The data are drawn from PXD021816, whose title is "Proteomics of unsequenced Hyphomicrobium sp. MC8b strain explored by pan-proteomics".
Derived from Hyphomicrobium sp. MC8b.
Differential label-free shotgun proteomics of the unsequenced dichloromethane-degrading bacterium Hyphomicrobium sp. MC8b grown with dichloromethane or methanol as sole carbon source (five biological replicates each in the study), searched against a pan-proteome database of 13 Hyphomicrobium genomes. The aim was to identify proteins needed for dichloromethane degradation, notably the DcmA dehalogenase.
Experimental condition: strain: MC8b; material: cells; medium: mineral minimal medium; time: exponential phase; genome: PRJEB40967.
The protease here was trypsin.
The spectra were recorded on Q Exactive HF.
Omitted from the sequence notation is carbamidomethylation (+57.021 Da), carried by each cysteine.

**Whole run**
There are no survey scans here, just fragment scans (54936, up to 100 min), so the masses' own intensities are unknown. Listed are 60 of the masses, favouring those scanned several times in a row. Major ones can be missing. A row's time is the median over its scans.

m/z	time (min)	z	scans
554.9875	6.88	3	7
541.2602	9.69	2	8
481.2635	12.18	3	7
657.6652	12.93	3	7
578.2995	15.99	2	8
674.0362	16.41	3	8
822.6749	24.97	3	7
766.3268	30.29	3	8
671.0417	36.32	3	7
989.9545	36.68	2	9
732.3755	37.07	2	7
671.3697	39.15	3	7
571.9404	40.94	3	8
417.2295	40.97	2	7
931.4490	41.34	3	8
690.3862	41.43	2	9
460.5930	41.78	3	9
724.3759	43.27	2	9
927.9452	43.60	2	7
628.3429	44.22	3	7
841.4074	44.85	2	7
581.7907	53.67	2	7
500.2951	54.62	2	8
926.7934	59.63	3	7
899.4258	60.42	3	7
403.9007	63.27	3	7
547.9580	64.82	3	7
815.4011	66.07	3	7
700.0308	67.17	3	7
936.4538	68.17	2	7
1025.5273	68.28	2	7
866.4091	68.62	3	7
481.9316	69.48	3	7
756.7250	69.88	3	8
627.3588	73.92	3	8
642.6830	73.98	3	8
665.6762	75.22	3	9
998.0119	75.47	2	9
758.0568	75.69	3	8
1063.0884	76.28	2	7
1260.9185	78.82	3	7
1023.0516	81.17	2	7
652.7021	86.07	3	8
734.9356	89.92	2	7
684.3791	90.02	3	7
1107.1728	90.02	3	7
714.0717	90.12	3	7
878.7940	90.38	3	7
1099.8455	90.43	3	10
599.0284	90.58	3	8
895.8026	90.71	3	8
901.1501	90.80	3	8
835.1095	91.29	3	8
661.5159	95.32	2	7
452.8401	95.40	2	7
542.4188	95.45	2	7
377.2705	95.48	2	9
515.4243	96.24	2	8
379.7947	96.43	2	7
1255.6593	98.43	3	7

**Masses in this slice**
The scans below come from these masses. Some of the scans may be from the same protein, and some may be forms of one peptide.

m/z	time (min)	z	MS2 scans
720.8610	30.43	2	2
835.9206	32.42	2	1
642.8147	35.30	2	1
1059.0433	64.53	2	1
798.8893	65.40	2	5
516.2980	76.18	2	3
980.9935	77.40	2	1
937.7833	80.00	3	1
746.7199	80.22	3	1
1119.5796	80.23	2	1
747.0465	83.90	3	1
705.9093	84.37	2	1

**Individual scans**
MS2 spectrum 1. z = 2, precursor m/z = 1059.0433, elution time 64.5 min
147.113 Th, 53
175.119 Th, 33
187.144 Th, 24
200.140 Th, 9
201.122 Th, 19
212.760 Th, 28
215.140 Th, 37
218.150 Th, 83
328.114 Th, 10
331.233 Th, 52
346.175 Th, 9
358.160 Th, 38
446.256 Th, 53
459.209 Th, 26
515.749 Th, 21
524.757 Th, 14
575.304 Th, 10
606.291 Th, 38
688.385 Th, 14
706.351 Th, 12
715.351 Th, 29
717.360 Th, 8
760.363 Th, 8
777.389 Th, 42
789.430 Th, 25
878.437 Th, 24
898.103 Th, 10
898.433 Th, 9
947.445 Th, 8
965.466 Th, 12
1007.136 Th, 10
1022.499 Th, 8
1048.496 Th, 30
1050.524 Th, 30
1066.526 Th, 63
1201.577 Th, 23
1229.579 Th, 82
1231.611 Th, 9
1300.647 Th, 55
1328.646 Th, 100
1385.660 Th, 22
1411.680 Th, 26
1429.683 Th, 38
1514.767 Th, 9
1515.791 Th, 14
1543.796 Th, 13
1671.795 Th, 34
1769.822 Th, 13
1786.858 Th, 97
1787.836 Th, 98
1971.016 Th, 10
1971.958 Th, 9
Fragment ions:
y1 147.113
y2 218.150
y3 331.233
y4 446.256
y5 575.304
y6 688.385
y7 789.430
b6 777.389
b7 878.437
b8 965.466
b9 1066.526
b10 1229.579
b11 1328.646
b12 1429.683
b12^2 715.351
b14 1671.795
b15 1786.858
y2-H2O 200.140
y2-NH3 201.122
b6-NH3 760.363
b8-H2O 947.445
b9-H2O 1048.496
b9-H2O^2 524.757
b10-H2O^2 606.291
b12-H2O 1411.680
b12-H2O^2 706.351
b15-NH3 1769.822
a10 1201.577
a11 1300.647
prec-NH3^2 1050.524
int(TL-CO) 187.144
int(TL) 215.140
int(LED) 358.160
int(TLED) 459.209
Call: RLYNTETSTYVTLEDLAK
ID confidence: very strong
Could also be: nothing close

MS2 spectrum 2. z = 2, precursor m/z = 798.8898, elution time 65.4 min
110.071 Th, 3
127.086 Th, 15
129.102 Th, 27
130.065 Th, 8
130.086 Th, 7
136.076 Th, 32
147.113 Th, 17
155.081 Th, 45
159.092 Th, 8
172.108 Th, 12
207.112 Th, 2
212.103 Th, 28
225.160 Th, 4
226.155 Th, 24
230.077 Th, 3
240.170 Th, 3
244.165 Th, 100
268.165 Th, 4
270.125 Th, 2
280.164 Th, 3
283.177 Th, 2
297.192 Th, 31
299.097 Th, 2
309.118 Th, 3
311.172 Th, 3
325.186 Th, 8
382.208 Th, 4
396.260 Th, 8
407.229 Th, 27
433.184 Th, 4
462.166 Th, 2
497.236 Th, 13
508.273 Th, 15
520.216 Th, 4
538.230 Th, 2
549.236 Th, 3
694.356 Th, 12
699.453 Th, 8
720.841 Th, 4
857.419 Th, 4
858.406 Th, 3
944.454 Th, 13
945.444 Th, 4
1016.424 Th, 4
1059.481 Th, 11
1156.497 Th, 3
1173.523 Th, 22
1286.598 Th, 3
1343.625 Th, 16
Fragment ions:
y1 147.113
y2 244.165
y3 407.229
y4 508.273
y5 694.356
y6 857.419
y7 944.454
y8 1059.481
y9 1173.523
y10 1286.598
y11 1343.625
y12^2 720.841
b4 311.172
y1-NH3 130.086
y9-NH3 1156.497
a2 129.102
a3 226.155
a4 283.177
int(GP-CO) 127.086
int(GP) 155.081
int(GPG) 212.103
int(ND) 230.077
int(PGL) 268.165
int(GPGL) 325.186
int(PGLN) 382.208
int(PGLND) 497.236
int(SYWT) 538.230
imm. Y 136.076
imm. W 159.092
Call: VGPGLNDSYWTYPK
ID confidence: very strong
Could also be: nothing close

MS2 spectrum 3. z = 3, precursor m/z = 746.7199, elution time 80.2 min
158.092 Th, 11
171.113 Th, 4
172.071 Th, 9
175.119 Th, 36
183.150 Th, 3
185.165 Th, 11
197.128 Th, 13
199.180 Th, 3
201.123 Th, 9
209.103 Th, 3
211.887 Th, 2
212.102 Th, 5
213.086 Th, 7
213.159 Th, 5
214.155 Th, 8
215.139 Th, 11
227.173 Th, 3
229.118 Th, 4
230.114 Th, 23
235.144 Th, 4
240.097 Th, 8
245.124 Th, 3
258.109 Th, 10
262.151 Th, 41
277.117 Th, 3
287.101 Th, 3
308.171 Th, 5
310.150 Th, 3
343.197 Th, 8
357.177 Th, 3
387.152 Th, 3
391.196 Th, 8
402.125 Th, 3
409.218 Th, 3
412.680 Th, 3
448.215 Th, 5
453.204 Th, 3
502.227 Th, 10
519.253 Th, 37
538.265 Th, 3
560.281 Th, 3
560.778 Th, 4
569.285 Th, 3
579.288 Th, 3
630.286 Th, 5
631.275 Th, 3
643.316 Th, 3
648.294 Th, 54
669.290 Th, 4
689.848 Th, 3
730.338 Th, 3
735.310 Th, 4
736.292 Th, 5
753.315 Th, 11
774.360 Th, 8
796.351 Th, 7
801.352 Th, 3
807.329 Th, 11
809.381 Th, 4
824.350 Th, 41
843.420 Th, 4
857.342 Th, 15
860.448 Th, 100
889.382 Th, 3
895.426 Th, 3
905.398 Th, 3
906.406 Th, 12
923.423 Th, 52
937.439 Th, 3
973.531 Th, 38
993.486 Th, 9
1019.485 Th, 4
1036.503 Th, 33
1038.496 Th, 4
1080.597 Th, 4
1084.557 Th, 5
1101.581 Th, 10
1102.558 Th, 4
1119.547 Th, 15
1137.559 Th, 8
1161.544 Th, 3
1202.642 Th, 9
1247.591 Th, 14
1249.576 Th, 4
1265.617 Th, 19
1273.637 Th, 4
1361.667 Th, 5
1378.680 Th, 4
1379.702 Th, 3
Fragment ions:
y1 175.119
y2 262.151
y3 391.196
y4 519.253
y5 648.294
y7 860.448
y8 973.531
y9 1101.581
y10 1202.642
b2 172.071
b3 287.101
b4 402.125
b7 753.315
b8 824.350
b8^2 412.680
b9 923.423
b10 1036.503
b11 1137.559
b11^2 569.285
b12 1265.617
b13 1378.680
b13^2 689.848
y1-NH3 158.092
y2-NH3 245.124
y4-NH3 502.227
y5-H2O 630.286
y5-NH3 631.275
y6-NH3 730.338
y7-NH3 843.420
y9-NH3 1084.557
b7-H2O 735.310
b7-NH3 736.292
b8-NH3 807.329
b9-H2O 905.398
b9-NH3 906.406
b9-H2O^2 453.204
b10-NH3 1019.485
b11-H2O 1119.547
b11-H2O^2 560.281
b12-H2O 1247.591
b13-NH3 1361.667
a9 895.426
int(AV) 171.113
int(VL-CO) 185.165
int(LT-H2O) 197.128
int(II-CO) 199.180
int(DL-CO) 201.123
int(HA) 209.103
int(TQ-H2O) 212.102
int(VL) 213.159
int(LT) 215.139
int(II) 227.173
int(DL) 229.118
int(TQ) 230.114
int(EQ-H2O) 240.097
int(EQ) 258.109
int(HAV) 308.171
int(THA) 310.150
int(LTQ) 343.197
int(VEQ) 357.177
int(EQE) 387.152
int(THAV) 409.218
Call: NGDDLTHAVLTQIIVEQESR
ID confidence: very strong
Could also be: nothing close

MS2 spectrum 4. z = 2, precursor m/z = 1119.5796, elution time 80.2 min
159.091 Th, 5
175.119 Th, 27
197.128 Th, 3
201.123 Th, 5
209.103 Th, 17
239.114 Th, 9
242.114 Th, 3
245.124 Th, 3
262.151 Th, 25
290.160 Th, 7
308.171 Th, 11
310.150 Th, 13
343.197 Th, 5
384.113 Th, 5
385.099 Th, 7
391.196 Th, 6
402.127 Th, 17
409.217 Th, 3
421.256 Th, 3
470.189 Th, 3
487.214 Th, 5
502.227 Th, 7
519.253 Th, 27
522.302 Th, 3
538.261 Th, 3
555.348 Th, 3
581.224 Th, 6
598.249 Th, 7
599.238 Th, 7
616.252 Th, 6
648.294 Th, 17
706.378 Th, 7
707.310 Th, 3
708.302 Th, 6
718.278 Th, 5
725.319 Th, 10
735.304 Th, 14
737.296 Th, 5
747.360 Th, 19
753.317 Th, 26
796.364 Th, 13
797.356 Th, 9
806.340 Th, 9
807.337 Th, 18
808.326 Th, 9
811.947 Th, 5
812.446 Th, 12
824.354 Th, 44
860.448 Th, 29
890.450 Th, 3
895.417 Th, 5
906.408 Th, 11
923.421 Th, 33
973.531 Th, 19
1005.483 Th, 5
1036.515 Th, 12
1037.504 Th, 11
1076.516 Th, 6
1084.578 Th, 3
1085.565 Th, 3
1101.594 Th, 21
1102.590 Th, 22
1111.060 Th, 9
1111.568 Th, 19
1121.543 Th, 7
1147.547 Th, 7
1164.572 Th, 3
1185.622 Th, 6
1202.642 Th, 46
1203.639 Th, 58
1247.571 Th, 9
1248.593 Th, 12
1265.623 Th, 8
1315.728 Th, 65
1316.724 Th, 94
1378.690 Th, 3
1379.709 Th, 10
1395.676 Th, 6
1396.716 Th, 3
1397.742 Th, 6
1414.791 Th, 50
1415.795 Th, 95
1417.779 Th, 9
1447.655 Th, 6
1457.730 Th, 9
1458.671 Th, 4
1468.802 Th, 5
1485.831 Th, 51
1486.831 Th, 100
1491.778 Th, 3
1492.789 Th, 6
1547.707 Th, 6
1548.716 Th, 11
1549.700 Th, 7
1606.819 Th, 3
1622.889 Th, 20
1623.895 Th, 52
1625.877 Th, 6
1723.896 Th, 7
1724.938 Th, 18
Same neutral mass as scan 3, at another charge and at about the same time. Recurring here: scan 3's y2, y3, y4, y5, y7, y8, y9 and y10.
Fragment ions:
y1 175.119
y2 262.151
y3 391.196
y4 519.253
y5 648.294
y6 747.360
y7 860.448
y8 973.531
y9 1101.594
y10 1202.642
y11 1315.728
y12 1414.791
y13 1485.831
y14 1622.889
y14^2 811.947
b4 402.127
b6 616.252
b7 753.317
b8 824.354
b9 923.421
b10 1036.515
b12 1265.623
b13 1378.690
b14 1491.778
y2-NH3 245.124
y4-NH3 502.227
y9-NH3 1084.578
y10-NH3 1185.622
y13-NH3 1468.802
b4-H2O 384.113
b4-NH3 385.099
b6-H2O 598.249
b6-NH3 599.238
b7-H2O 735.304
b8-H2O 806.340
b8-NH3 807.337
b9-NH3 906.408
b12-NH3 1248.593
a7 725.319
a8 796.364
prec-NH3^2 1111.060
int(HA) 209.103
int(TH) 239.114
int(HAV) 308.171
int(THA) 310.150
int(LTQ) 343.197
int(THAV) 409.217
int(HAVL) 421.256
y9 isotope 1102.590
prec-NH3^2 isotope 1111.568
y10 isotope 1203.639
y11 isotope 1316.724
b14 isotope 1492.789
Call: NGDDLTHAVLTQIIVEQESR
ID confidence: strong
Could also be: nothing close

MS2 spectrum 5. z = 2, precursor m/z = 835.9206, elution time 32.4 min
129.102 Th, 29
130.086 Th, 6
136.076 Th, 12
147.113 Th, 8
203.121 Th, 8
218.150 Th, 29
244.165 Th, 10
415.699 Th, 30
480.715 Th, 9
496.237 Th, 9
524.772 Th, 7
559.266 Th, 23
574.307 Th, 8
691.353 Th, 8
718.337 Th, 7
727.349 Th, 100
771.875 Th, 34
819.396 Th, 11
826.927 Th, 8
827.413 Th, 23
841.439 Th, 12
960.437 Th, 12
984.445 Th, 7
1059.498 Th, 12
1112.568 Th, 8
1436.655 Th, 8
Fragment ions:
y1 147.113
y2 218.150
y4 496.237
y7 841.439
y9 1112.568
b5 559.266
b7^2 415.699
b12^2 727.349
y1-H2O 129.102
y1-NH3 130.086
b8-NH3 960.437
b8-NH3^2 480.715
b9-NH3 1059.498
b12-NH3 1436.655
b12-H2O^2 718.337
a2 203.121
prec-H2O^2 826.927
prec-NH3^2 827.413
imm. Y 136.076
Call: MVRGDRDFVVYDAK
ID confidence: strong
Could also be: nothing close

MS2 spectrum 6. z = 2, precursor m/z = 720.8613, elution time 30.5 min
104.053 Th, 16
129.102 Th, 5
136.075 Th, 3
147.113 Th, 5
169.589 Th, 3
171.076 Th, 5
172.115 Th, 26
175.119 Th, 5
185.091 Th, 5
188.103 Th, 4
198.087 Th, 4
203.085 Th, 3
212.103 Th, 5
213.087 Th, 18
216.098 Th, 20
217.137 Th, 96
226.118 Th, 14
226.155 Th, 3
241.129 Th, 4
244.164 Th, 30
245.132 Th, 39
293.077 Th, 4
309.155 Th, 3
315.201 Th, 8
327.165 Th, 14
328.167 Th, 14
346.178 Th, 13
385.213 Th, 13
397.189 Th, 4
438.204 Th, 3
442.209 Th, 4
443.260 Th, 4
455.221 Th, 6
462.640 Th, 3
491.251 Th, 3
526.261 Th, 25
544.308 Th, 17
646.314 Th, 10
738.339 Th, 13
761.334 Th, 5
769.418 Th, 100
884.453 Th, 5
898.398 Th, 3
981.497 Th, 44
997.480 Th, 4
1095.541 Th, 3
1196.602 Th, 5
Fragment ions:
y1 147.113
y2 244.164
y3 315.201
y4 443.260
y5 544.308
y7 769.418
y7^2 385.213
y8 884.453
y9 981.497
y9^2 491.251
y10 1095.541
b2 245.132
b3 346.178
y1-H2O 129.102
y2-H2O 226.155
b3-H2O 328.167
b4-H2O 442.209
a2 217.137
int(PD-CO) 185.091
int(TN-CO) 188.103
int(TN-H2O) 198.087
int(NP) 212.103
int(PD) 213.087
int(TN) 216.098
int(PQ) 226.118
int(PQT-H2O) 309.155
int(PQT) 327.165
int(PQTQ) 455.221
int(PQTQA) 526.261
imm. M 104.053
Call: MLTNPDPQTQAPK
ID confidence: very strong
Could also be: nothing close

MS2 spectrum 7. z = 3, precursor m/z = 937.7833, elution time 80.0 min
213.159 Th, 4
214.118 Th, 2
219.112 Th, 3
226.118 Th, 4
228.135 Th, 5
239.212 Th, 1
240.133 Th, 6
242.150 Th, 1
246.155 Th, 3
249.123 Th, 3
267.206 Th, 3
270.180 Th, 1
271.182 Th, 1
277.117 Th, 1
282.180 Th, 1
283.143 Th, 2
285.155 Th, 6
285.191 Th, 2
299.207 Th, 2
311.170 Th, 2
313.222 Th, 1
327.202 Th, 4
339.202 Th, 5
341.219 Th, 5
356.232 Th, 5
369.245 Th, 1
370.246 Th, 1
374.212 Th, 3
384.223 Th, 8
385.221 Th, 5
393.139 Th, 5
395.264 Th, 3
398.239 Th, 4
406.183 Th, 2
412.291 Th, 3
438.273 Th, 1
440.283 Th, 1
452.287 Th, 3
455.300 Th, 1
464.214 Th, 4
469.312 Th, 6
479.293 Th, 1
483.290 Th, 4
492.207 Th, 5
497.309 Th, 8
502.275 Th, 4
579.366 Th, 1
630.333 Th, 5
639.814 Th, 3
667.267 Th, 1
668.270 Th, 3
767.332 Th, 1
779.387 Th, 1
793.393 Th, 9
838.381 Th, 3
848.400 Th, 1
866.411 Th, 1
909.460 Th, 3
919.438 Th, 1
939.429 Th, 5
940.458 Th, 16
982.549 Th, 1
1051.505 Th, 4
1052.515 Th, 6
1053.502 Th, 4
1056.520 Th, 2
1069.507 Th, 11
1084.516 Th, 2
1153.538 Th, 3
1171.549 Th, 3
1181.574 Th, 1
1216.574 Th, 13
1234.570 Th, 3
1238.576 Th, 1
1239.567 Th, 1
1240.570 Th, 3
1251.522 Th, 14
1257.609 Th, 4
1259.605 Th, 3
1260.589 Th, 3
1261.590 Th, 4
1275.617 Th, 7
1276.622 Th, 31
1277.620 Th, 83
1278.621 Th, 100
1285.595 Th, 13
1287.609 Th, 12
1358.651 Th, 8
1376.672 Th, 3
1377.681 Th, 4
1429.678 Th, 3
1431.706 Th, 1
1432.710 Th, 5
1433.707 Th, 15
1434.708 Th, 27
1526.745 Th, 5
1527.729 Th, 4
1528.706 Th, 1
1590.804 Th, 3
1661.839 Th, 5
Fragment ions:
y2 246.155
y3 374.212
y4 502.275
y5 630.333
y6 793.393
y7 940.458
y8 1069.507
y9 1216.574
y10 1287.609
y11 1358.651
y12 1429.678
y13 1526.745
y19^2 1052.515
b6 779.387
b7 866.411
b9 1084.516
b10 1171.549
b11 1285.595
y8-H2O 1051.505
b7-H2O 848.400
b8-H2O 919.438
b10-H2O 1153.538
a9 1056.520
int(AAA) 214.118
int(PAA) 240.133
int(PAAA) 311.170
Call: FREQFASAFSNPAAAFEFYQQQAR
ID confidence: very strong
Could also be: nothing close

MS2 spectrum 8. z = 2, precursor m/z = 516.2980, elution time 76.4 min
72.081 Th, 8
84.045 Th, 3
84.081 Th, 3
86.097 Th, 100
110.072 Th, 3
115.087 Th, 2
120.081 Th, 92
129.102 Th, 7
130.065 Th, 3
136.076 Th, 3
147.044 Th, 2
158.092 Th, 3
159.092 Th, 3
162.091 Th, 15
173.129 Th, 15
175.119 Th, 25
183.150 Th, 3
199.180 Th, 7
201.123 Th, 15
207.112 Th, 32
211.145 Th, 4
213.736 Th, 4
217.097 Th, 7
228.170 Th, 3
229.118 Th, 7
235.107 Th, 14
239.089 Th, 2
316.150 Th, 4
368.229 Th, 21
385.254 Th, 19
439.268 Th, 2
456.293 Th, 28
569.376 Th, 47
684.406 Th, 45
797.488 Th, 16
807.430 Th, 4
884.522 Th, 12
Fragment ions:
y1 175.119
y3 385.254
y4 456.293
y5 569.376
y6 684.406
y7 797.488
y8 884.522
b2 235.107
y1-NH3 158.092
y3-NH3 368.229
y4-NH3 439.268
b2-H2O 217.097
a2 207.112
int(SI-CO) 173.129
int(PL-CO) 183.150
int(SI) 201.123
int(PL) 211.145
int(ID) 229.118
int(SID) 316.150
imm. L/I 86.097
imm. F 120.081
Call: FSIDLAPLR
ID confidence: strong
Could also be: nothing close

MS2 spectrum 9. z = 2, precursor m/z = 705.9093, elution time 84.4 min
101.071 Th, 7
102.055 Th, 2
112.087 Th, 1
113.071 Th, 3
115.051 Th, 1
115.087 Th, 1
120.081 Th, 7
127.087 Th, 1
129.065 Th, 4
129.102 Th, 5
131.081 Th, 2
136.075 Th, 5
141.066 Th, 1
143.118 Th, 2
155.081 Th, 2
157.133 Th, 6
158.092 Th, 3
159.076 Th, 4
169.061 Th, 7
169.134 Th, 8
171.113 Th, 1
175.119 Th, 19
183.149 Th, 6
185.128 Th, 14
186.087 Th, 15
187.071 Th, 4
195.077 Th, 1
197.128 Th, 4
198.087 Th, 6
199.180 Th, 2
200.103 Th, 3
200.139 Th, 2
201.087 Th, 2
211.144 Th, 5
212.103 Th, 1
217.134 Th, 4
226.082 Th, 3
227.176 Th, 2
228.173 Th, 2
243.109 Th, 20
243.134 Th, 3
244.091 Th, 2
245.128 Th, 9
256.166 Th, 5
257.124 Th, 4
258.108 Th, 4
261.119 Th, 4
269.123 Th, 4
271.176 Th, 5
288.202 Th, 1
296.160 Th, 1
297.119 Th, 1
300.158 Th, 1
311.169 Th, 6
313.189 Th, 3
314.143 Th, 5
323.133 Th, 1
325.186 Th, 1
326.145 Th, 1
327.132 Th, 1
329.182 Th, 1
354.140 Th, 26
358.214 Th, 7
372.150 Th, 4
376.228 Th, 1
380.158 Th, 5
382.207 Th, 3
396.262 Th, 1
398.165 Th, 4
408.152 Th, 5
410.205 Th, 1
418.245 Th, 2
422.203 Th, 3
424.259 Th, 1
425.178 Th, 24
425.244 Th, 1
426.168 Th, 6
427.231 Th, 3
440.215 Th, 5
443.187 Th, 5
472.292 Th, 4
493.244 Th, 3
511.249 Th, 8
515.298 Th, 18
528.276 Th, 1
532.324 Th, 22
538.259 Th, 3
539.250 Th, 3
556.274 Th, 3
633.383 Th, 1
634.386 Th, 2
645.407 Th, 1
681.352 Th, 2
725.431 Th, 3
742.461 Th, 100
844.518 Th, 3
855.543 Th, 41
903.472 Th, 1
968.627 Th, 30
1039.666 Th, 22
Fragment ions:
y1 175.119
y2 288.202
y4 532.324
y5 645.407
y6 742.461
y7 855.543
y8 968.627
y9 1039.666
b2 187.071
b3 244.091
b4 372.150
b5 443.187
b6 556.274
y1-NH3 158.092
y2-NH3 271.176
y3-NH3 418.245
y4-NH3 515.298
y6-NH3 725.431
b2-H2O 169.061
b3-H2O 226.082
b4-H2O 354.140
b5-H2O 425.178
b6-H2O 538.259
b6-NH3 539.250
a1 102.055
a2 159.076
a6 528.276
int(GG) 115.051
int(AL-CO) 157.133
int(LP-CO) 183.149
int(AL) 185.128
int(GQ) 186.087
int(LL-CO) 199.180
int(QA) 200.103
int(LP) 211.144
int(PF-CO) 217.134
int(LL) 227.176
int(GGQ) 243.109
int(PF) 245.128
int(GQA) 257.124
int(QAL) 313.189
int(GGQA) 314.143
int(IPF) 358.214
imm. Q 101.071
imm. R-NH3 112.087
imm. F 120.081
Call: EGGQALLPIPFLR
ID confidence: very strong
Could also be: nothing close

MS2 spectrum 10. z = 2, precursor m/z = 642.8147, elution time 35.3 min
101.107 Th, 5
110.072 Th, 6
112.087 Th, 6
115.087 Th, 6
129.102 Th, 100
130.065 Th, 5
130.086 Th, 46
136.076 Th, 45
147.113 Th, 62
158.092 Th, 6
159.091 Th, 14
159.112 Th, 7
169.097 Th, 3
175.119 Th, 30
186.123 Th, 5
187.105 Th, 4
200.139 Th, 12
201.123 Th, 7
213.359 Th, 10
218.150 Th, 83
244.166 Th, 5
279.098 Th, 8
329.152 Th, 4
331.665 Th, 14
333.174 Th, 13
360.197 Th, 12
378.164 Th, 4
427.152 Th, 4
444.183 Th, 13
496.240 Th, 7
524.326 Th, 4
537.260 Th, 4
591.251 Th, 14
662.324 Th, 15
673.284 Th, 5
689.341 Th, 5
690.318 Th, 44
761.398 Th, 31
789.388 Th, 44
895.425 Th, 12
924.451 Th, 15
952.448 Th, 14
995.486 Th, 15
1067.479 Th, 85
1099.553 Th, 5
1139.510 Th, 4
Relative to scan 5, this peptide measures about 386.21 Da lighter. Recurring here: that scan's y1, y2 and y4.
Fragment ions:
y1 147.113
y2 218.150
y3 333.174
y4 496.240
b3 329.152
b4 444.183
b5 591.251
b6 690.318
b7 789.388
b8 952.448
b9 1067.479
y1-H2O 129.102
y1-NH3 130.086
y2-H2O 200.139
y2-NH3 201.123
b4-NH3 427.152
a6 662.324
a7 761.398
a8 924.451
int(YD) 279.098
int(VYD) 378.164
imm. K 101.107
imm. R-NH3 112.087
imm. Y 136.076
Call: GDRDFVVYDAK
ID confidence: very strong
Could also be: nothing close

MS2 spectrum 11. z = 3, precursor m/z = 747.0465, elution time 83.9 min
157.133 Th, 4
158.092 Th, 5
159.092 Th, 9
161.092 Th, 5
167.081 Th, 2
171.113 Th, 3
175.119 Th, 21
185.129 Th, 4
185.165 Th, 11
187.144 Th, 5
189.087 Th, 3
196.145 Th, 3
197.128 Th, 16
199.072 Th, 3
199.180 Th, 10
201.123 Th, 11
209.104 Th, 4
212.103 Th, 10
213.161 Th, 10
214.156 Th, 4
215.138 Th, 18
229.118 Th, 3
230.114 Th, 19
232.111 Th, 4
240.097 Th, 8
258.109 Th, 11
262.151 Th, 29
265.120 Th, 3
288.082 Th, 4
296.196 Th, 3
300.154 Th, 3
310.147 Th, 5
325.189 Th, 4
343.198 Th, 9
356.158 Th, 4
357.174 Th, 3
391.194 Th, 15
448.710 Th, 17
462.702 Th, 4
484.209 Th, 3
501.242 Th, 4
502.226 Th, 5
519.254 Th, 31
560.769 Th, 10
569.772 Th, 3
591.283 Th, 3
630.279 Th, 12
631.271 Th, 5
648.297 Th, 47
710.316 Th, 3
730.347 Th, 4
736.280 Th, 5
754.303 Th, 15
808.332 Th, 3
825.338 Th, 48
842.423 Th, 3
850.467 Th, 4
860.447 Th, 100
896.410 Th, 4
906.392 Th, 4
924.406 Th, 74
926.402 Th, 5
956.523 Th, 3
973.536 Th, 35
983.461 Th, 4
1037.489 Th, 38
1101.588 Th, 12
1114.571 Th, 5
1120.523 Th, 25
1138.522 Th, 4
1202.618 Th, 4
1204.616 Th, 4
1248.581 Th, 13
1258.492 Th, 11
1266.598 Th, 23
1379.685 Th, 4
Relative to scan 4, the neutral mass is about 0.97 Da heavier. Recurring here: that scan's y1, y2, y3, y4, y5, y7, y8 and y9. Moved by the same mass: scan 4's b7 to 754.303, b8 to 825.338, b9 to 924.406, b10 to 1037.489, b12 to 1266.598.
Fragment ions:
y1 175.119
y2 262.151
y3 391.194
y4 519.254
y5 648.297
y7 860.447
y8 973.536
y9 1101.588
b3 288.082
b7 754.303
b8 825.338
b9 924.406
b9^2 462.702
b10 1037.489
b11^2 569.772
b12 1266.598
b13 1379.685
y1-NH3 158.092
y4-H2O 501.242
y4-NH3 502.226
y5-H2O 630.279
y5-NH3 631.271
b9-H2O 906.392
b11-H2O 1120.523
b11-H2O^2 560.769
b12-H2O 1248.581
a9 896.410
int(AV) 171.113
int(VL-CO) 185.165
int(LT-CO) 187.144
int(LT-H2O) 197.128
int(DL-CO) 201.123
int(HA) 209.104
int(TQ-H2O) 212.103
int(VL) 213.161
int(LT) 215.138
int(DL) 229.118
int(TQ) 230.114
int(EQ-H2O) 240.097
int(EQ) 258.109
int(LTQ-H2O) 325.189
int(LTQ) 343.198
int(VEQ) 357.174
Call: N[Deamidated]GDDLTHAVLTQIIVEQESR
ID confidence: very strong
Could also be: nothing close

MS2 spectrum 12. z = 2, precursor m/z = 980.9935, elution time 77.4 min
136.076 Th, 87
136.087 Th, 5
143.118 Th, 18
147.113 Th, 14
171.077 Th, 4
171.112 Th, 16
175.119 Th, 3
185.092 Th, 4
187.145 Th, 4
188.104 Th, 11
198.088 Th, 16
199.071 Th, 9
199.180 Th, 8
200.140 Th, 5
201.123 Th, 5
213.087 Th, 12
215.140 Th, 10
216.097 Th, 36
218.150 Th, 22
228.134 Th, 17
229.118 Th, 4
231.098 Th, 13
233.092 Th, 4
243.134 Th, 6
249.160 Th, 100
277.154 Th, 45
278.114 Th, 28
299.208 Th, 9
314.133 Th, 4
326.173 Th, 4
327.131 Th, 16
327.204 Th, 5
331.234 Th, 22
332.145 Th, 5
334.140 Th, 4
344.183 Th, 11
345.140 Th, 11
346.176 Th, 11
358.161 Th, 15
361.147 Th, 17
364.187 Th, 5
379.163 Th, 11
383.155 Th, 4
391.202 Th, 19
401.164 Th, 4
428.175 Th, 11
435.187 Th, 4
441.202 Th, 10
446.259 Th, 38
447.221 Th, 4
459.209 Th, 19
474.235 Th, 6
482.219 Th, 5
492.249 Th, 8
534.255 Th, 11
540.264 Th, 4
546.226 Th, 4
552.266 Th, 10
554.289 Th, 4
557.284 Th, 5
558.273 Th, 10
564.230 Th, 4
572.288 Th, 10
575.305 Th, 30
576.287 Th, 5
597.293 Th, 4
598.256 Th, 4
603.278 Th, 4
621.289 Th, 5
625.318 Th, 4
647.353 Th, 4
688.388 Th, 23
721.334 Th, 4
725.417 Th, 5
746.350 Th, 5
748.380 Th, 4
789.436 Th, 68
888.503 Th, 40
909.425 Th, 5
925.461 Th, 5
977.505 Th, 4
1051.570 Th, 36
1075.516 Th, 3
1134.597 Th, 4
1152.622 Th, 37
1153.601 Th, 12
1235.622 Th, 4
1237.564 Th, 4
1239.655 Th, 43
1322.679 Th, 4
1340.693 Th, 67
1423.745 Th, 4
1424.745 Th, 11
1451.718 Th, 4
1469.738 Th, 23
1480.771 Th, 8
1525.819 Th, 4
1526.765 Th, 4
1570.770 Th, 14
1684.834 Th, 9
Compared with scan 1, the neutral mass is about 156.10 Da lighter. Shared peaks include scan 1's y1, y2, y3, y4, y5, y6 and y7. Shifted by that mass: that scan's b6 to 621.289 (b5 here).
Fragment ions:
y1 147.113
y2 218.150
y3 331.234
y4 446.259
y5 575.305
y6 688.388
y7 789.436
y8 888.503
y9 1051.570
y10 1152.622
y11 1239.655
y12 1340.693
y13 1469.738
y14 1570.770
y15 1684.834
b2 277.154
b3 391.202
b4 492.249
b5 621.289
y2-H2O 200.140
y2-NH3 201.123
y5-NH3 558.273
y10-H2O 1134.597
y12-H2O 1322.679
y13-H2O 1451.718
b4-H2O 474.235
b5-H2O 603.278
a2 249.160
int(TL-CO) 187.145
int(NT-CO) 188.104
int(NT-H2O) 198.088
int(TE-H2O) 213.087
int(TL) 215.140
int(NT) 216.097
int(DL) 229.118
int(TE) 231.098
int(LE) 243.134
int(YN) 278.114
int(TET-H2O) 314.133
int(TLE-H2O) 326.173
int(NTE-H2O) 327.131
int(TET) 332.145
int(TLE) 344.183
int(NTE) 345.140
int(TYV-H2O) 346.176
int(LED) 358.161
int(TYV) 364.187
int(YNT) 379.163
int(TLED) 459.209
imm. Y 136.076
Call: LYNTETSTYVTLEDLAK
ID confidence: very strong
Could also be: nothing close

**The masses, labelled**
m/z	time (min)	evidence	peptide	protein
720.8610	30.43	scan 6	MLTNPDPQTQAPK	Polyhydroxyalkanoate synthesis repressor PhaR (A0A1I7NQ15)
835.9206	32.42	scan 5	MVRGDRDFVVYDAK	Polyhydroxyalkanoate synthesis repressor PhaR (A0A1I7NQ15)
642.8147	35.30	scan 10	GDRDFVVYDAK	Polyhydroxyalkanoate synthesis repressor PhaR (A0A1I7NQ15)
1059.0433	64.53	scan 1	RLYNTETSTYVTLEDLAK	Polyhydroxyalkanoate synthesis repressor PhaR (A0A1I7NQ15)
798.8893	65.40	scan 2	VGPGLNDSYWTYPK	-
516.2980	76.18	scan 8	FSIDLAPLR	-
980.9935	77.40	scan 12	LYNTETSTYVTLEDLAK	Polyhydroxyalkanoate synthesis repressor PhaR (A0A1I7NQ15)
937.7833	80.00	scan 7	FREQFASAFSNPAAAFEFYQQQAR	a variant or close relative of Polyhydroxyalkanoate synthesis repressor PhaR (A0A1I7NQ15)
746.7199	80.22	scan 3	NGDDLTHAVLTQIIVEQESR	Polyhydroxyalkanoate synthesis repressor PhaR (A0A1I7NQ15)
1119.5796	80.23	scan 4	NGDDLTHAVLTQIIVEQESR	Polyhydroxyalkanoate synthesis repressor PhaR (A0A1I7NQ15)
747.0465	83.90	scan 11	N[Deamidated]GDDLTHAVLTQIIVEQESR	Polyhydroxyalkanoate synthesis repressor PhaR (A0A1I7NQ15)
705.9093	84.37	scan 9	EGGQALLPIPFLR	Polyhydroxyalkanoate synthesis repressor PhaR (A0A1I7NQ15)

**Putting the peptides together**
- Scans 1, 3, 4, 5, 6, 7, 9, 10, 11 and 12: 8 peptides of Polyhydroxyalkanoate synthesis repressor PhaR (SAMN04488557_2763, A0A1I7NQ15, Hyphomicrobium facile) or of its close relatives.